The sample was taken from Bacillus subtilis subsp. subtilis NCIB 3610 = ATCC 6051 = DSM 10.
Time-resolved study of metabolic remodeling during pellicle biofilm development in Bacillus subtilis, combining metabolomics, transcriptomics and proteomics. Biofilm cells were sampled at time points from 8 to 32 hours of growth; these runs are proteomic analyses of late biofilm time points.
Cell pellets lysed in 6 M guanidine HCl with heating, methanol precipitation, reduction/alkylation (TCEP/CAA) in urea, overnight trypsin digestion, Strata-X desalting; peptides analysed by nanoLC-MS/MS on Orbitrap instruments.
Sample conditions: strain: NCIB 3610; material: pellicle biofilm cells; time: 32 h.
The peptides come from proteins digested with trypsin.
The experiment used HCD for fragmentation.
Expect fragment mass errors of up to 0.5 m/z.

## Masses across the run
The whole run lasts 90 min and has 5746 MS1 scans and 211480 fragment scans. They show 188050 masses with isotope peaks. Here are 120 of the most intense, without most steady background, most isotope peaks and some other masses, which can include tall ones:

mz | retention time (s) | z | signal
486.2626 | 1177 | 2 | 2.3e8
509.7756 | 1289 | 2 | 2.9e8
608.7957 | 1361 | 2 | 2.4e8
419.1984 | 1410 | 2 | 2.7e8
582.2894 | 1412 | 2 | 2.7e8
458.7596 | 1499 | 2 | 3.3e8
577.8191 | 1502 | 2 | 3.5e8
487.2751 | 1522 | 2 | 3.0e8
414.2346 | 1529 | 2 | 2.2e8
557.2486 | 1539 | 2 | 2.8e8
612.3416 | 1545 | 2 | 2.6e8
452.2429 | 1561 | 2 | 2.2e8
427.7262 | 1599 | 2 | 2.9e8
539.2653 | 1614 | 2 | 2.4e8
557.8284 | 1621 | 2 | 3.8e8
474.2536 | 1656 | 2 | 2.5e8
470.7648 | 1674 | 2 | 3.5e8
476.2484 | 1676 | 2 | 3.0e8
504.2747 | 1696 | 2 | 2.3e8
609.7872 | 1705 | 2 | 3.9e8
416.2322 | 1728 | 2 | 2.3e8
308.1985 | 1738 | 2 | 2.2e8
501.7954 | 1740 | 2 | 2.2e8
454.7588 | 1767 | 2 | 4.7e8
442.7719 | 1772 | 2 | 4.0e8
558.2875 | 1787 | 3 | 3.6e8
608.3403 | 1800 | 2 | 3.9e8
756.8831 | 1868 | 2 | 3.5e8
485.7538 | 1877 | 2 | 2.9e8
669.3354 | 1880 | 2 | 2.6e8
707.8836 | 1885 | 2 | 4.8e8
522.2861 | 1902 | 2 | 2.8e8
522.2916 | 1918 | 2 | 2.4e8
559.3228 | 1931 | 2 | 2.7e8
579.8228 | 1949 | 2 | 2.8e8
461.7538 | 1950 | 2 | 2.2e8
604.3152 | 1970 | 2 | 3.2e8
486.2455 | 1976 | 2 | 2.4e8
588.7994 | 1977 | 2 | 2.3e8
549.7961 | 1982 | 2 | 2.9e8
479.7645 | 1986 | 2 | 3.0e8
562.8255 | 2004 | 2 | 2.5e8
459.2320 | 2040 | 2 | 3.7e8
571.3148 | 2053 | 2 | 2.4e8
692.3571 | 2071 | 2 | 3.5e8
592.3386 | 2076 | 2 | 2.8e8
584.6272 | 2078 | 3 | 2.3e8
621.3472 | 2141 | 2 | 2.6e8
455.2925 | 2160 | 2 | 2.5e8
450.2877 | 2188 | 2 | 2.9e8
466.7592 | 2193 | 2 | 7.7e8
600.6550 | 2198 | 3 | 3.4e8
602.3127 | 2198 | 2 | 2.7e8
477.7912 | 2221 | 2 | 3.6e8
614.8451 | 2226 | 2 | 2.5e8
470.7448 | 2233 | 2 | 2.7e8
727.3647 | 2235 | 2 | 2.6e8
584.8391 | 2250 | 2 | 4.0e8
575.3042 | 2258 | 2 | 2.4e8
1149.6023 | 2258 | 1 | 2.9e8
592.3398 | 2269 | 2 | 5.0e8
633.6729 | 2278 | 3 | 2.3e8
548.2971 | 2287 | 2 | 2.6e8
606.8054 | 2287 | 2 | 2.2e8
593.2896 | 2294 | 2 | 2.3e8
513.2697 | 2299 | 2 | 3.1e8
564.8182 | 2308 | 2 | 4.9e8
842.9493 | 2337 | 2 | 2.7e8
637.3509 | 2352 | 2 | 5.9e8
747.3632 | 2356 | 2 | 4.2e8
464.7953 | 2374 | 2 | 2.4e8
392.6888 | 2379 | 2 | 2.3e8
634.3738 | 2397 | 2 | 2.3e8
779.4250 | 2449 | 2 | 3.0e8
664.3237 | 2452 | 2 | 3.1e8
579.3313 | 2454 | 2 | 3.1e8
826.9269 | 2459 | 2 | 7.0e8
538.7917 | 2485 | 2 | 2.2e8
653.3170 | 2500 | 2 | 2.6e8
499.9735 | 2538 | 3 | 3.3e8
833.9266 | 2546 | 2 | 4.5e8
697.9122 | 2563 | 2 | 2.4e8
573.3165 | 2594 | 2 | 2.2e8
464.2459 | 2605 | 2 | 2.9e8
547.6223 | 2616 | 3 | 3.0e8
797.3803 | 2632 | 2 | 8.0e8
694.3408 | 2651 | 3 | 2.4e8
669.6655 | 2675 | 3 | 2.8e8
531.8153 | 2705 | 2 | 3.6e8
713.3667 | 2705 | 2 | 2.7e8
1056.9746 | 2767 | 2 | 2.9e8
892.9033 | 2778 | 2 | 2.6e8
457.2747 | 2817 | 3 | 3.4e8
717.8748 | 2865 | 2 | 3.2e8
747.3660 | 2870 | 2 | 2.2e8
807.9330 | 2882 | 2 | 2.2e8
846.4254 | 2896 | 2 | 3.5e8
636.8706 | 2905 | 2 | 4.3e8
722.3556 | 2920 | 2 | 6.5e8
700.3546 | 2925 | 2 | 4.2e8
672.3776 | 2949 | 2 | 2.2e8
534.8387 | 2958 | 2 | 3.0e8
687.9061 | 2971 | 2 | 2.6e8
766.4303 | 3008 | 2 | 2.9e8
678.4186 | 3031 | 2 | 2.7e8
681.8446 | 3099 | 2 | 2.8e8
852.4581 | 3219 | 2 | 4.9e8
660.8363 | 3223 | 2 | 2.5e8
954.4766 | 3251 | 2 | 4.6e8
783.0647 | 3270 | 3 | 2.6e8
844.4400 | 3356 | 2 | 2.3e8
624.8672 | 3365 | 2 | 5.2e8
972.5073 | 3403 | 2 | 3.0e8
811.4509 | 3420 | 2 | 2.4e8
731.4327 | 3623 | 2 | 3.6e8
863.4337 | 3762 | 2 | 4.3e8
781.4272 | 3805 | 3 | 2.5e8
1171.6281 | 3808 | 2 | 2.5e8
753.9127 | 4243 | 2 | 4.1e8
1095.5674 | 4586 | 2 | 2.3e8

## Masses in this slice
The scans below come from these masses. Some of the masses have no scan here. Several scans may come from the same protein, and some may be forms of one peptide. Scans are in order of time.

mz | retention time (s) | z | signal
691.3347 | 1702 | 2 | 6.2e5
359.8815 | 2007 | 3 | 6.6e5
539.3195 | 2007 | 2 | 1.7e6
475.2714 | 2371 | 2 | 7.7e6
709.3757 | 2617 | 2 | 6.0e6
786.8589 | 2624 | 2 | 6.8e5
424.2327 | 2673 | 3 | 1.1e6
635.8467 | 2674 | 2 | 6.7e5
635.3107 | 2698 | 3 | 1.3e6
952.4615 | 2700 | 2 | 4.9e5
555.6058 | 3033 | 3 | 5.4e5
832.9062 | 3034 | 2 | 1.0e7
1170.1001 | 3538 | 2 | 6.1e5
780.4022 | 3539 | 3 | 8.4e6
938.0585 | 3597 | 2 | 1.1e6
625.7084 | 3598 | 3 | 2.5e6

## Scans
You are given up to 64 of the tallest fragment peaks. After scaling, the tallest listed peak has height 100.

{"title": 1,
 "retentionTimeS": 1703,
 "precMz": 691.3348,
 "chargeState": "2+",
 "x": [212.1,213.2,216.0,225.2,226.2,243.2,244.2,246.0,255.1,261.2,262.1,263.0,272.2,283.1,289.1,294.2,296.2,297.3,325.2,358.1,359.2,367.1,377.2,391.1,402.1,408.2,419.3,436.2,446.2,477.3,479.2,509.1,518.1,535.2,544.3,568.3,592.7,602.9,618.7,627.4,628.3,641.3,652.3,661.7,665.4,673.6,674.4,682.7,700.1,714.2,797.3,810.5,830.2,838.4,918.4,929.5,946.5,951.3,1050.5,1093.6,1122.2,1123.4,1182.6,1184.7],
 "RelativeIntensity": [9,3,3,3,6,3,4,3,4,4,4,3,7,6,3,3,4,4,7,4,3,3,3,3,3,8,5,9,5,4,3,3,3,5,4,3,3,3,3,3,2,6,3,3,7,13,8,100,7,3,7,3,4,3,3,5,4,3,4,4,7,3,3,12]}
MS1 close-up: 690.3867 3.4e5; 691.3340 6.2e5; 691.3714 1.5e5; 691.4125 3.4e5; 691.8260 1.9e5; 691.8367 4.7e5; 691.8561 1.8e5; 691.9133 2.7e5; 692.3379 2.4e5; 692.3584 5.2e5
Sequence: QNGERDFVFNR, 99%
Source protein: Uncharacterized sugar kinase YdjE (ydjE, O34768)
Explained peaks: 682.7 (precursor-H2O^2) | 436.2 (y3) | 700.1 (b6) | 797.3 (y6) | 283.1 (b3-NH3) | 535.2 (y4) | 1093.6 (b9) | 946.5 (b8) | 830.2 (b7-NH3) | 243.2 (b2) | 225.2 (b2-H2O) | 289.1 (y2) | 568.3 (b5-NH3)

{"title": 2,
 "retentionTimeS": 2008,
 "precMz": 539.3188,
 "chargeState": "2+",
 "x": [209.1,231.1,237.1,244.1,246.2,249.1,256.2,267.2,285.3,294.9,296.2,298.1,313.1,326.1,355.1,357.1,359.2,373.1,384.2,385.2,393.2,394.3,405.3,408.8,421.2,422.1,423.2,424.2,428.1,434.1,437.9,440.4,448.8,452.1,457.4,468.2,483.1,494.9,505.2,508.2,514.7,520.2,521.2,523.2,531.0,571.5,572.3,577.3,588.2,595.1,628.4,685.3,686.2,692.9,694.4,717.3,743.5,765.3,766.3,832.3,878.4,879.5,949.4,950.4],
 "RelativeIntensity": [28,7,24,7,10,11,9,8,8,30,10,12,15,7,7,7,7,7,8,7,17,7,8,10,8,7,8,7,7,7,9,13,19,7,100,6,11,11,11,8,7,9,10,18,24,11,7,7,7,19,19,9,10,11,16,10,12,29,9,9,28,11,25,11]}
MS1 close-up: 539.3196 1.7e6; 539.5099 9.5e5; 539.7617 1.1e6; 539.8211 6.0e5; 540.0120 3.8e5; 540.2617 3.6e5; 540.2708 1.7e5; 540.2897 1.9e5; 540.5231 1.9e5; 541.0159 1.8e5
Sequence: KAIAVSDFVK, 99%
Source protein: Uncharacterized sugar kinase YdjE (ydjE, O34768)
Explained peaks: 457.4 (b9-H2O^2) | 765.3 (y7) | 878.4 (y8) | 949.4 (y9) | 393.2 (y3) | 694.4 (y6) | 313.1 (b3) | 298.1 (y5^2) | 483.1 (b5) | 879.5 (y8 isotope) | 950.4 (y9 isotope) | 246.2 (y2) | 296.2 (b3-NH3) | 832.3 (b8) | 766.3 (y7 isotope) | 685.3 (b7) | 384.2 (b4) | 508.2 (y4) | 577.3 (y5-H2O)

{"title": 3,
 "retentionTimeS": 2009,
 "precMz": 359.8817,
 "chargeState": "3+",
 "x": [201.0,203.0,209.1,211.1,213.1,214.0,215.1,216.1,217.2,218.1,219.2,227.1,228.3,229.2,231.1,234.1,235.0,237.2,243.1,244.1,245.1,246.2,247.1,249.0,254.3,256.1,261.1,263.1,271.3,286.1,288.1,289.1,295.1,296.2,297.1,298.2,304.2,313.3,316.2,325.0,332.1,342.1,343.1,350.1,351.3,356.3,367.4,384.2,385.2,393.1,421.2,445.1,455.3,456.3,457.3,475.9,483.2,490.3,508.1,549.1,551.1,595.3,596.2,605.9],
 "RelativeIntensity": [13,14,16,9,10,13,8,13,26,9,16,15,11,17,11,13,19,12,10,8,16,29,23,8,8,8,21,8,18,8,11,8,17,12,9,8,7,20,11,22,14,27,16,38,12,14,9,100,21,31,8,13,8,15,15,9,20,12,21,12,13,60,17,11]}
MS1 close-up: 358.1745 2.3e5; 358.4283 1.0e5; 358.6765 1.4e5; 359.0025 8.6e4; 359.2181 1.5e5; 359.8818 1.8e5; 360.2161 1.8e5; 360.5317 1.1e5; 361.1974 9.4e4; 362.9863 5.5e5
Same neutral mass as scan 2, at another charge and at about the same time. Recurring here: scan 2's b3, b4, b5, y2, y3 and y4.
Sequence: KAIAVSDFVK, 98%
Source protein: Uncharacterized sugar kinase YdjE (ydjE, O34768)
Explained peaks: 384.2 (b4) | 595.3 (y5) | 393.1 (y3) | 246.2 (y2) | 385.2 (b4 isotope) | 508.1 (y4) | 483.2 (b5) | 313.3 (b3) | 596.2 (y5 isotope)

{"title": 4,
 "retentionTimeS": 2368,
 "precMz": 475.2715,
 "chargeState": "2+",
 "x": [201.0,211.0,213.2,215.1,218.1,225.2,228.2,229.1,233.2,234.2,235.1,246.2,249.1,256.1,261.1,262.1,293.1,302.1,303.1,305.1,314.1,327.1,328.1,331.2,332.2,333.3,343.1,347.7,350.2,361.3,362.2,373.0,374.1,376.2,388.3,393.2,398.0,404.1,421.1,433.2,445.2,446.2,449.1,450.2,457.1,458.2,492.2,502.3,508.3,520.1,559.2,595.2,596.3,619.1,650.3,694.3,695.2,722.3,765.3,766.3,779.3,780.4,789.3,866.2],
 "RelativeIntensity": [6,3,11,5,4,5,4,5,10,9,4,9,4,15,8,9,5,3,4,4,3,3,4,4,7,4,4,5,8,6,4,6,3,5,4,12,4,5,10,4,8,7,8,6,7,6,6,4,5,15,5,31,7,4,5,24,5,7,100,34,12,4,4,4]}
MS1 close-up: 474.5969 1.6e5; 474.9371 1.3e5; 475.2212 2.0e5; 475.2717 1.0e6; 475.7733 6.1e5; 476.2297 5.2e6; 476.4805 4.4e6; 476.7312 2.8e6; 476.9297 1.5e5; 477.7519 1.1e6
Relative to scan 2, the neutral mass is about 128.09 Da lighter. Recurring here: scan 2's y2, y3, y4, y6 and y7. Shifted by that mass: that scan's b4 to 256.1 (b3 here).
Sequence: AIAVSDFVK, 99%
Source protein: Uncharacterized sugar kinase YdjE (ydjE, O34768)
Explained peaks: 765.3 (y7) | 766.3 (y7 isotope) | 595.2 (y5) | 694.3 (y6) | 256.1 (b3) | 393.2 (y3) | 246.2 (y2) | 596.3 (y5 isotope) | 508.3 (y4) | 695.2 (y6 isotope) | 327.1 (a4)

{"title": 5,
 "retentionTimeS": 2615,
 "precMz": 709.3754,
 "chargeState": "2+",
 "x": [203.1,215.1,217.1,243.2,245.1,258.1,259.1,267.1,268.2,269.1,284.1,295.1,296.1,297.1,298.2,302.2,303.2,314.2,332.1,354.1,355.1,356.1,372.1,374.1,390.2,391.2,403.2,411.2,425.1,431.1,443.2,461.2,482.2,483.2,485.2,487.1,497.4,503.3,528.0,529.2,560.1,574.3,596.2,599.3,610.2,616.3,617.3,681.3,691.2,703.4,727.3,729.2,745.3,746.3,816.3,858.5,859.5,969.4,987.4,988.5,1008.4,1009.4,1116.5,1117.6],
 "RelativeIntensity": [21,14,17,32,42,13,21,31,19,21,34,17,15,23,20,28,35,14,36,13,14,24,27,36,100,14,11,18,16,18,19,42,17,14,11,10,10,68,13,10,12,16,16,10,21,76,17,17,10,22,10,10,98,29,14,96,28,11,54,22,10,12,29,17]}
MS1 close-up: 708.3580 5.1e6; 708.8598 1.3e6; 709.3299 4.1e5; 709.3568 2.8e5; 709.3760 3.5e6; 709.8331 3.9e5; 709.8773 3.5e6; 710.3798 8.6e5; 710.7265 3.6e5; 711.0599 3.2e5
Sequence: VSDEELEIISGVK, 99%
Source protein: Uncharacterized sugar kinase YdjE (ydjE, O34768)
Explained peaks: 390.2 (y4) | 745.3 (y7) | 858.5 (y8) | 616.3 (y6) | 503.3 (y5) | 987.4 (y9) | 303.2 (y3) | 284.1 (b3-H2O) | 746.3 (y7 isotope) | 1116.5 (y10) | 859.5 (y8 isotope) | 302.2 (b3) | 372.1 (y4-H2O) | 988.5 (y9 isotope) | 431.1 (b4) | 617.3 (y6 isotope) | 1117.6 (y10 isotope) | 391.2 (y4 isotope) | 560.1 (b5) | 485.2 (y5-H2O or y9-H2O^2) | 403.2 (a4) | 599.3 (y6-NH3)

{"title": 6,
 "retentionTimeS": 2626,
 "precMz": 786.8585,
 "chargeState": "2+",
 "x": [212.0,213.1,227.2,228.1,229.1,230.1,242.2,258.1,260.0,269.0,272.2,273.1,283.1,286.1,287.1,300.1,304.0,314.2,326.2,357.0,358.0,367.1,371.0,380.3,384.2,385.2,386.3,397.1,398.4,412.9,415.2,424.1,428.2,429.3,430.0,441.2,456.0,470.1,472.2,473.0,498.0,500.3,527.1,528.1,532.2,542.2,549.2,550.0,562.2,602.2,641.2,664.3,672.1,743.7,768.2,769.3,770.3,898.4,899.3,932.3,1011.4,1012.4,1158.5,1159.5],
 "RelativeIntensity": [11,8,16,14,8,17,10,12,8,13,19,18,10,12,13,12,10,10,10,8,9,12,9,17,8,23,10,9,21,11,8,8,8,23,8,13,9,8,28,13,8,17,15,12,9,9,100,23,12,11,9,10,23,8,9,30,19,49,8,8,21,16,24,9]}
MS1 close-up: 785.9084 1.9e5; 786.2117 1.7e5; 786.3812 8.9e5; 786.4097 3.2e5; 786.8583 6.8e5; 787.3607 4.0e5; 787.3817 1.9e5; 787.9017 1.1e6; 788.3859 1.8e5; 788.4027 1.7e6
Sequence: DNGQFISFDPNYR, 99%
Source protein: Uncharacterized sugar kinase YdjE (ydjE, O34768)
Explained peaks: 549.2 (y4) | 898.4 (y7) | 1158.5 (y9) | 1011.4 (y8) | 230.1 (b2) | 1012.4 (y8 isotope) | 287.1 (b3) | 269.0 (b3-H2O) | 562.2 (b5) | 212.0 (b2-H2O) | 664.3 (y5) | 1159.5 (y9 isotope) | 532.2 (y4-NH3) | 397.1 (b4-H2O) | 415.2 (b4) | 899.3 (y7 isotope)

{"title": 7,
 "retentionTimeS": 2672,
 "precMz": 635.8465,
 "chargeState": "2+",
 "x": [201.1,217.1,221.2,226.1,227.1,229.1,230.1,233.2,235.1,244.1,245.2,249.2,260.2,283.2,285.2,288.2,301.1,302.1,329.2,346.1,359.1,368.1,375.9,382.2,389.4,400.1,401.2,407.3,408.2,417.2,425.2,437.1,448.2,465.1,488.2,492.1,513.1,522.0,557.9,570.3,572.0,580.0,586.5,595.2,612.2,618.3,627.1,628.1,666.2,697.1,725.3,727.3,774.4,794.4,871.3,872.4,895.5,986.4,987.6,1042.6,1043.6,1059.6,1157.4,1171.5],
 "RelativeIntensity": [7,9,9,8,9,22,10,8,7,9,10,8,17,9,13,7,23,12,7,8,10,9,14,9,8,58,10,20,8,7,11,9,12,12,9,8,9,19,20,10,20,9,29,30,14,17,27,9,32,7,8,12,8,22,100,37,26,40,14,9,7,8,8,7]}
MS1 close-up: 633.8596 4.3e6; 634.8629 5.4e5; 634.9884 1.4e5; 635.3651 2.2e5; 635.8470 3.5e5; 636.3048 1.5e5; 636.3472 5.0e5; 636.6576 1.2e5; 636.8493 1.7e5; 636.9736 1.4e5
Sequence: VGKDPFGYFLK, 99%
Source protein: Uncharacterized sugar kinase YdjE (ydjE, O34768)
Explained peaks: 871.3 (y7) | 400.1 (b4) | 986.4 (y8) | 872.4 (y7 isotope) | 586.5 (y10^2) | 557.9 (y9^2) | 407.3 (y3) | 260.2 (y2) | 987.6 (y8 isotope) | 285.2 (b3) | 570.3 (y4) | 401.2 (b4 isotope) | 382.2 (b4-H2O) | 774.4 (y6) | 1171.5 (y10)

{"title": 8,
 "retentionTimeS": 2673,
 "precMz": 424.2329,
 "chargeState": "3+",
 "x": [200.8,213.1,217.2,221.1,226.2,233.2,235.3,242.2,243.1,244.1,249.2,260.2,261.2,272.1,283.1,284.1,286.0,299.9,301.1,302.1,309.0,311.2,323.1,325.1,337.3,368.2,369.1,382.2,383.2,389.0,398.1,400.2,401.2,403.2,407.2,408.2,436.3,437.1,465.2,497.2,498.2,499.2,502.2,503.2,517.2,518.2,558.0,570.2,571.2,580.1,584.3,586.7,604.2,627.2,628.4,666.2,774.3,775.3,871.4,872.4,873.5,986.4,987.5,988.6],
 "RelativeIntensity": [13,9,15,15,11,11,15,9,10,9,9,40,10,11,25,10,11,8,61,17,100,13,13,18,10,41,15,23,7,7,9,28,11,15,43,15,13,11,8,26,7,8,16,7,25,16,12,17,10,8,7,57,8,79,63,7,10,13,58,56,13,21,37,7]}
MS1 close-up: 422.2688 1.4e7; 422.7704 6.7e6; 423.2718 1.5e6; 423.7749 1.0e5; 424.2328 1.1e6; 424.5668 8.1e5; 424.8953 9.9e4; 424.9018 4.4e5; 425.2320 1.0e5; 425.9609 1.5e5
The same neutral mass as scan 7, in a different charge state and at about the same time. The peaks in common include scan 7's b4, y2, y3, y4, y7, y8, y9^2 and y10^2.
Sequence: VGKDPFGYFLK, 99%
Source protein: Uncharacterized sugar kinase YdjE (ydjE, O34768)
Explained peaks: 627.2 (y5) | 871.4 (y7) | 586.7 (y10^2) | 407.2 (y3) | 260.2 (y2) | 400.2 (b4) | 497.2 (b5) | 382.2 (b4-H2O) | 986.4 (y8) | 570.2 (y4) | 408.2 (y3 isotope) | 436.3 (y7^2) | 200.8 (b4^2) | 323.1 (b6^2) | 558.0 (y9^2) | 243.1 (y2-NH3) | 242.2 (y2-H2O) | 249.2 (b5^2) | 498.2 (b5 isotope)

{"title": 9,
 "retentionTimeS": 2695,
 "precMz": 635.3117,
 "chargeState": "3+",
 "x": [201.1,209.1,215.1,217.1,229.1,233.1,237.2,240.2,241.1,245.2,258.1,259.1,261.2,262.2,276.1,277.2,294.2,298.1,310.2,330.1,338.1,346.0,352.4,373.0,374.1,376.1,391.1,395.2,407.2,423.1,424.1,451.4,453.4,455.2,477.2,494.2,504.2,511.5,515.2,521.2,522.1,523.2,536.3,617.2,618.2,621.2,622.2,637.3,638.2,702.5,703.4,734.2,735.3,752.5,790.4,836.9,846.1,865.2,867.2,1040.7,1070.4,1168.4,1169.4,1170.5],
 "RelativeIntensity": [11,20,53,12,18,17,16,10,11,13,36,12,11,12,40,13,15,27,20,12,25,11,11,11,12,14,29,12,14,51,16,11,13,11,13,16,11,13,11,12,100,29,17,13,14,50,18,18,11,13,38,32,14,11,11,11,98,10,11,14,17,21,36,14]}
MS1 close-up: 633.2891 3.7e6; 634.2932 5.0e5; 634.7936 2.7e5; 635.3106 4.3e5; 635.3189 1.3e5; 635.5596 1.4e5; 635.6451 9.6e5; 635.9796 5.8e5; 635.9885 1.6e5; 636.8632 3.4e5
Sequence: TLDAVHVDTSMLVMDEK, 99%
Source protein: Uncharacterized sugar kinase YdjE (ydjE, O34768)
Explained peaks: 522.1 (y4) | 215.1 (b2) | 621.2 (y5) | 276.1 (y2) | 734.2 (y6) | 523.2 (y4 isotope) | 391.1 (y3) | 1168.4 (y10) | 622.2 (y5 isotope) | 637.3 (b6) | 735.3 (y6 isotope) | 477.2 (y8^2 or b9^2) | 330.1 (b3) | 374.1 (y3-NH3) | 752.5 (y13^2) | 865.2 (y7)

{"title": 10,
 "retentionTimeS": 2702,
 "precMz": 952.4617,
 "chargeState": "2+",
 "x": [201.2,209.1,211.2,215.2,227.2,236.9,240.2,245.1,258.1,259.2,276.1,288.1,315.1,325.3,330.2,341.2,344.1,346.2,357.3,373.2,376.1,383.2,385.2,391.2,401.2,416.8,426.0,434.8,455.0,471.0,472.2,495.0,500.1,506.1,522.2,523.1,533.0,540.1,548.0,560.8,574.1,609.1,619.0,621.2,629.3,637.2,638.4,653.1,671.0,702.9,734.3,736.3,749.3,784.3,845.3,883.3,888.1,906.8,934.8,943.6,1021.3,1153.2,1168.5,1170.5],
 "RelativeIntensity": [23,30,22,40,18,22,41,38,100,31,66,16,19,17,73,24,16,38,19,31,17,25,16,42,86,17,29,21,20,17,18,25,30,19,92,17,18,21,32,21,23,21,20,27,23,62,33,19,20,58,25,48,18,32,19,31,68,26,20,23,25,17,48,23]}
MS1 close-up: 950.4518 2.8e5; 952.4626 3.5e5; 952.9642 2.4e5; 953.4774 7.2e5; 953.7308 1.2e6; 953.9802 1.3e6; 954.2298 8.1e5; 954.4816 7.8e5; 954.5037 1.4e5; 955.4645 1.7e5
Same neutral mass as scan 9, in a different charge state and at about the same time. Shared peaks include scan 9's b3, b6, y2, y3, y4, y5, y6 and y10.
Sequence: TLDAVHVDTSMLVMDEK, 99%
Source protein: Uncharacterized sugar kinase YdjE (ydjE, O34768)
Explained peaks: 522.2 (y4) | 401.2 (b4) | 330.2 (b3) | 276.1 (y2) | 637.2 (b6) | 702.9 (y12^2) | 1168.5 (y10) | 736.3 (b7) | 391.2 (y3) | 215.2 (b2) | 638.4 (b6 isotope) | 373.2 (a4 or y3-H2O) | 500.1 (b5) | 621.2 (y5) | 383.2 (b4-H2O) | 734.3 (y6) | 943.6 (precursor-H2O^2) | 1170.5 (b11) | 845.3 (y15^2) | 472.2 (a5) | 523.1 (y4 isotope)

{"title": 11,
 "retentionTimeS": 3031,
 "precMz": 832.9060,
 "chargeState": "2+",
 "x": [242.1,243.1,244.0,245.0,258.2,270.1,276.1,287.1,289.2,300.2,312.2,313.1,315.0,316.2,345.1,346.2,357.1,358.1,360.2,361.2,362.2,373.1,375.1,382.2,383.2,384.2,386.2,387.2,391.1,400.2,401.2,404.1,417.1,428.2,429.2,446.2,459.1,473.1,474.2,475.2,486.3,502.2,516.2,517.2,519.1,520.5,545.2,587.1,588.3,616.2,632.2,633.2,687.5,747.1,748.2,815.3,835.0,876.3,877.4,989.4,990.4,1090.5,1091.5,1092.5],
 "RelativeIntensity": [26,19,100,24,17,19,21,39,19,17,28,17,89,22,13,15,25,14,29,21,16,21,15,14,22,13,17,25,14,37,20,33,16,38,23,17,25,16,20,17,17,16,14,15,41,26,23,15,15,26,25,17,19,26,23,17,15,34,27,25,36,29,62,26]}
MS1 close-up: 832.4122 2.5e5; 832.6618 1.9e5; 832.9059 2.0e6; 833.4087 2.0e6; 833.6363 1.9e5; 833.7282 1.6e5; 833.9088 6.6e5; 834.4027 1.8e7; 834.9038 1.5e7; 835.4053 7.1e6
Sequence: GADALFTLEDIDQEK, 99%
Source protein: Uncharacterized sugar kinase YdjE (ydjE, O34768)
Explained peaks: 244.0 (b3) | 315.0 (b4) | 519.1 (y4) | 287.1 (a4) | 428.2 (b5) | 400.2 (a5) | 876.3 (y7) | 404.1 (y3) | 1090.5 (y9) | 989.4 (y8) | 387.2 (y3-NH3) | 632.2 (y5) | 276.1 (y2)

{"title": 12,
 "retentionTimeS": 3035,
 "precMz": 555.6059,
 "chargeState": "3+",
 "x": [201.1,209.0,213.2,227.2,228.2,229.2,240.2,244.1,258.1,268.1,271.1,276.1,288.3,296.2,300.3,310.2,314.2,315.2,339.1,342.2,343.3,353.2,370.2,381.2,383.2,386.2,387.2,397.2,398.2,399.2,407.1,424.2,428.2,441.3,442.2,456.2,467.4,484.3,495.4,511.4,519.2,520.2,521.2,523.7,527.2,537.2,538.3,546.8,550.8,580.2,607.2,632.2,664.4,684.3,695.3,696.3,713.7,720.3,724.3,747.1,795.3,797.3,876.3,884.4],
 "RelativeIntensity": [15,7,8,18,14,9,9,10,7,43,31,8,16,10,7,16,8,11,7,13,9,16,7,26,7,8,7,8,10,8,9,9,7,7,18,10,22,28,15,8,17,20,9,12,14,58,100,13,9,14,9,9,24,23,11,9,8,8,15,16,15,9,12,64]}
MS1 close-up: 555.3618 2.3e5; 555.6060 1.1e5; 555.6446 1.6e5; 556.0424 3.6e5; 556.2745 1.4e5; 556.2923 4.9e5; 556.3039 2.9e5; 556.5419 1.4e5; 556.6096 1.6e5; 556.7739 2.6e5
The same neutral mass as scan 11, at another charge and at about the same time. The peaks in common include scan 11's b3, b4, b5, y2, y4, y5 and y7.
Sequence: GADALFTLEDIDQEK, 90%
Source protein: Uncharacterized sugar kinase YdjE (ydjE, O34768)
Explained peaks: 519.2 (y4) | 495.4 (y8^2) | 876.3 (y7) | 315.2 (b4) | 695.3 (b13^2) | 244.1 (b3) | 632.2 (y5) | 276.1 (y2) | 428.2 (b5) | 258.1 (y2-H2O)

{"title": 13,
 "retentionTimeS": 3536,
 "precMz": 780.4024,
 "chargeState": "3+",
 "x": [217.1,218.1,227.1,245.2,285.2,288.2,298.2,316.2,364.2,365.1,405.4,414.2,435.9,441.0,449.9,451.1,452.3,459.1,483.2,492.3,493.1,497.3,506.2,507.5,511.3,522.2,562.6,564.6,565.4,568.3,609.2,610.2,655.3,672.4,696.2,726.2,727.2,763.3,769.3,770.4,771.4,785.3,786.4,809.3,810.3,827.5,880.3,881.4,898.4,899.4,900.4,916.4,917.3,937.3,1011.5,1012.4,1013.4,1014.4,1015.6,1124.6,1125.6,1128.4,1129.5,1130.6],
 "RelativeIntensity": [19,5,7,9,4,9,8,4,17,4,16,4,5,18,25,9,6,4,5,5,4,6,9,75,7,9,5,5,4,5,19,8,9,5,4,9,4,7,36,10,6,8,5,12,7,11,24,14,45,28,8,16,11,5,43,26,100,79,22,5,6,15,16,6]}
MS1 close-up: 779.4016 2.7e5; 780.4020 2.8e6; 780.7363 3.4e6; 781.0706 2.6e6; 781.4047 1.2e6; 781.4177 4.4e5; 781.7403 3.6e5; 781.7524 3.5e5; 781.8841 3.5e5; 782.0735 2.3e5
Sequence: ILHFGSATALLSDPFC[Carbamidomethyl]SAYLR, 99%
Source protein: Uncharacterized sugar kinase YdjE (ydjE, O34768)
Explained peaks: 1013.4 (y8) | 1014.4 (y8 isotope) | 507.5 (y8^2) | 898.4 (b9) | 1011.5 (b10) | 769.3 (y6) | 1012.4 (b10 isotope) | 449.9 (b9^2) | 880.3 (b9-H2O) | 609.2 (y5) | 364.2 (b3) | 916.4 (y7) | 1128.4 (y9) | 881.4 (b9-H2O isotope) | 809.3 (b8-H2O) | 827.5 (b8) | 917.3 (y7 isotope) | 770.4 (y6 isotope) | 451.1 (y3) | 288.2 (y2) | 506.2 (b10^2) | 726.2 (b7) | 522.2 (y4) | 655.3 (b6) | 610.2 (y5 isotope) | 227.1 (b2) | 810.3 (b8-H2O isotope) | 511.3 (b4) | 1124.6 (b11) | 483.2 (a4) | 568.3 (b5) | 414.2 (b8^2) | 365.1 (b3 isotope) | 727.2 (b7 isotope)

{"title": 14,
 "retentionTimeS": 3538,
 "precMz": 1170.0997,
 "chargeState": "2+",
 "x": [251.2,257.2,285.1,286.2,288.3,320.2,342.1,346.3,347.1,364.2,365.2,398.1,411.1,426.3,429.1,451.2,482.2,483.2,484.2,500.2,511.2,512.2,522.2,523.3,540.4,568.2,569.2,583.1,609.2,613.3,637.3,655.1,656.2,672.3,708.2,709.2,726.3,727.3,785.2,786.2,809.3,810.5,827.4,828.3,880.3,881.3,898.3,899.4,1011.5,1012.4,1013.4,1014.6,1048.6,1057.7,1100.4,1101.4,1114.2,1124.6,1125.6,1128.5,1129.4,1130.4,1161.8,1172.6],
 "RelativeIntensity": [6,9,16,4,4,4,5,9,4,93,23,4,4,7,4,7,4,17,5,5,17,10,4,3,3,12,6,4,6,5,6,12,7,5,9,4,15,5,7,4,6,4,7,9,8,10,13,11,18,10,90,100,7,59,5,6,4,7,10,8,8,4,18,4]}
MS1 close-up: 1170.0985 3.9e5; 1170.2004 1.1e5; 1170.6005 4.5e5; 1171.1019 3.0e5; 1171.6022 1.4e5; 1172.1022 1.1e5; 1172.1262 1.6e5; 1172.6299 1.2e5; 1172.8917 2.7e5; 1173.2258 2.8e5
The same neutral mass as scan 13, at another charge and at about the same time. Recurring here: scan 13's b10, b11, y2, y3, y4, y5, y8 and y9.
Sequence: ILHFGSATALLSDPFC[Carbamidomethyl]SAYLR, 99%
Source protein: Uncharacterized sugar kinase YdjE (ydjE, O34768)
Explained peaks: 364.2 (b3) | 1013.4 (y8) | 365.2 (b3 isotope) | 1011.5 (b10) | 1161.8 (precursor-NH3^2) | 511.2 (b4) | 483.2 (a4) | 726.3 (b7) | 898.3 (b9 or y7-H2O) | 568.2 (b5) | 881.3 (b9-NH3) | 1012.4 (b10 isotope) | 708.2 (b7-H2O) | 346.3 (b3-H2O) | 880.3 (b9-H2O) | 1128.5 (y9) | 827.4 (b8) | 451.2 (y3) | 1124.6 (b11) | 609.2 (y5) | 809.3 (b8-H2O) | 637.3 (b6-H2O) | 727.3 (b7 isotope) | 522.2 (y4) | 709.2 (b7-H2O isotope) | 288.3 (y2)

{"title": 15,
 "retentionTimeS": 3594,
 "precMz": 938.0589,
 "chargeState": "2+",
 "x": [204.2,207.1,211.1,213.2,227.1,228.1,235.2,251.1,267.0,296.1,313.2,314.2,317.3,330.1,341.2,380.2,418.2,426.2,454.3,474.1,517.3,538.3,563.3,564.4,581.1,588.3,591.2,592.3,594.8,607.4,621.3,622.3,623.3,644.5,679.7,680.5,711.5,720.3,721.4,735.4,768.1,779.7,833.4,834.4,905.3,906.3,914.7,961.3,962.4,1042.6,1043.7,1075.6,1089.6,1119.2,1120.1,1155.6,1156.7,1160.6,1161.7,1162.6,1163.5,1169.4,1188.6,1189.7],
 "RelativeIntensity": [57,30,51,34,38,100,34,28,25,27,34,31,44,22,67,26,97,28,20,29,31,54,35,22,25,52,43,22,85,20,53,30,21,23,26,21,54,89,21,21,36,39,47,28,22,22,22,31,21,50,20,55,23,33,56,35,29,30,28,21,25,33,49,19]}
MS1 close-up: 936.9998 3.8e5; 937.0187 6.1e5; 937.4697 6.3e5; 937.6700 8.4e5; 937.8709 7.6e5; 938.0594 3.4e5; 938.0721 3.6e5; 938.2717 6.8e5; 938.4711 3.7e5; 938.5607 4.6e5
Sequence: GVAILHEIGANIVAVTLGK, 99%
Source protein: Uncharacterized sugar kinase YdjE (ydjE, O34768)
Explained peaks: 228.1 (b3) | 418.2 (y4) | 720.3 (b7) | 594.8 (b12^2) | 341.2 (b4) | 204.2 (y2) | 1075.6 (b11) | 538.3 (b11^2) | 711.5 (y14^2) | 588.3 (y6) | 1042.6 (y11) | 1188.6 (b12) | 833.4 (b8) | 317.3 (y3) | 591.2 (b6) | 768.1 (y15^2) | 563.3 (a6) | 1155.6 (y12) | 313.2 (a4) | 517.3 (y5) | 1160.6 (a12) | 1156.7 (y12 isotope) | 426.2 (a5) | 834.4 (b8 isotope) | 644.5 (b13^2) | 592.3 (b6 isotope) | 721.4 (b7 isotope) | 1043.7 (y11 isotope) | 454.3 (b5) | 1189.7 (b12 isotope)

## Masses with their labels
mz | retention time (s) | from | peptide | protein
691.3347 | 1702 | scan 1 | QNGERDFVFNR | ydjE
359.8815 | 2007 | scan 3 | KAIAVSDFVK | ydjE
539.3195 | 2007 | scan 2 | KAIAVSDFVK | ydjE
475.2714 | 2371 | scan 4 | AIAVSDFVK | ydjE
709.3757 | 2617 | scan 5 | VSDEELEIISGVK | ydjE
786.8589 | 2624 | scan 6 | DNGQFISFDPNYR | ydjE
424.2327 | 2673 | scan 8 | VGKDPFGYFLK | ydjE
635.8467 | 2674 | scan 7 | VGKDPFGYFLK | ydjE
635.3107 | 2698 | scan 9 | TLDAVHVDTSMLVMDEK | ydjE
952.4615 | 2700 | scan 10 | TLDAVHVDTSMLVMDEK | ydjE
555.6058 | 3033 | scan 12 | GADALFTLEDIDQEK | ydjE
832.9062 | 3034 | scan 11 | GADALFTLEDIDQEK | ydjE
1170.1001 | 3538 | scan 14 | ILHFGSATALLSDPFC[Carbamidomethyl]SAYLR | ydjE
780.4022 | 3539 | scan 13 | ILHFGSATALLSDPFC[Carbamidomethyl]SAYLR | ydjE
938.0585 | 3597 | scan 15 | GVAILHEIGANIVAVTLGK | ydjE
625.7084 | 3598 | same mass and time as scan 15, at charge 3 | GVAILHEIGANIVAVTLGK | ydjE

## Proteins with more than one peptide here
- Scans 1, 2, 3, 4, 5, 6, 7, 8, 9, 10, 11, 12, 13, 14 and 15: 10 peptides of Uncharacterized sugar kinase YdjE (ydjE, O34768). These scans cover residues 59-69, 71-87, 99-124, 130-150, 157-169, 186-208 and 213-231 of its 320 residues.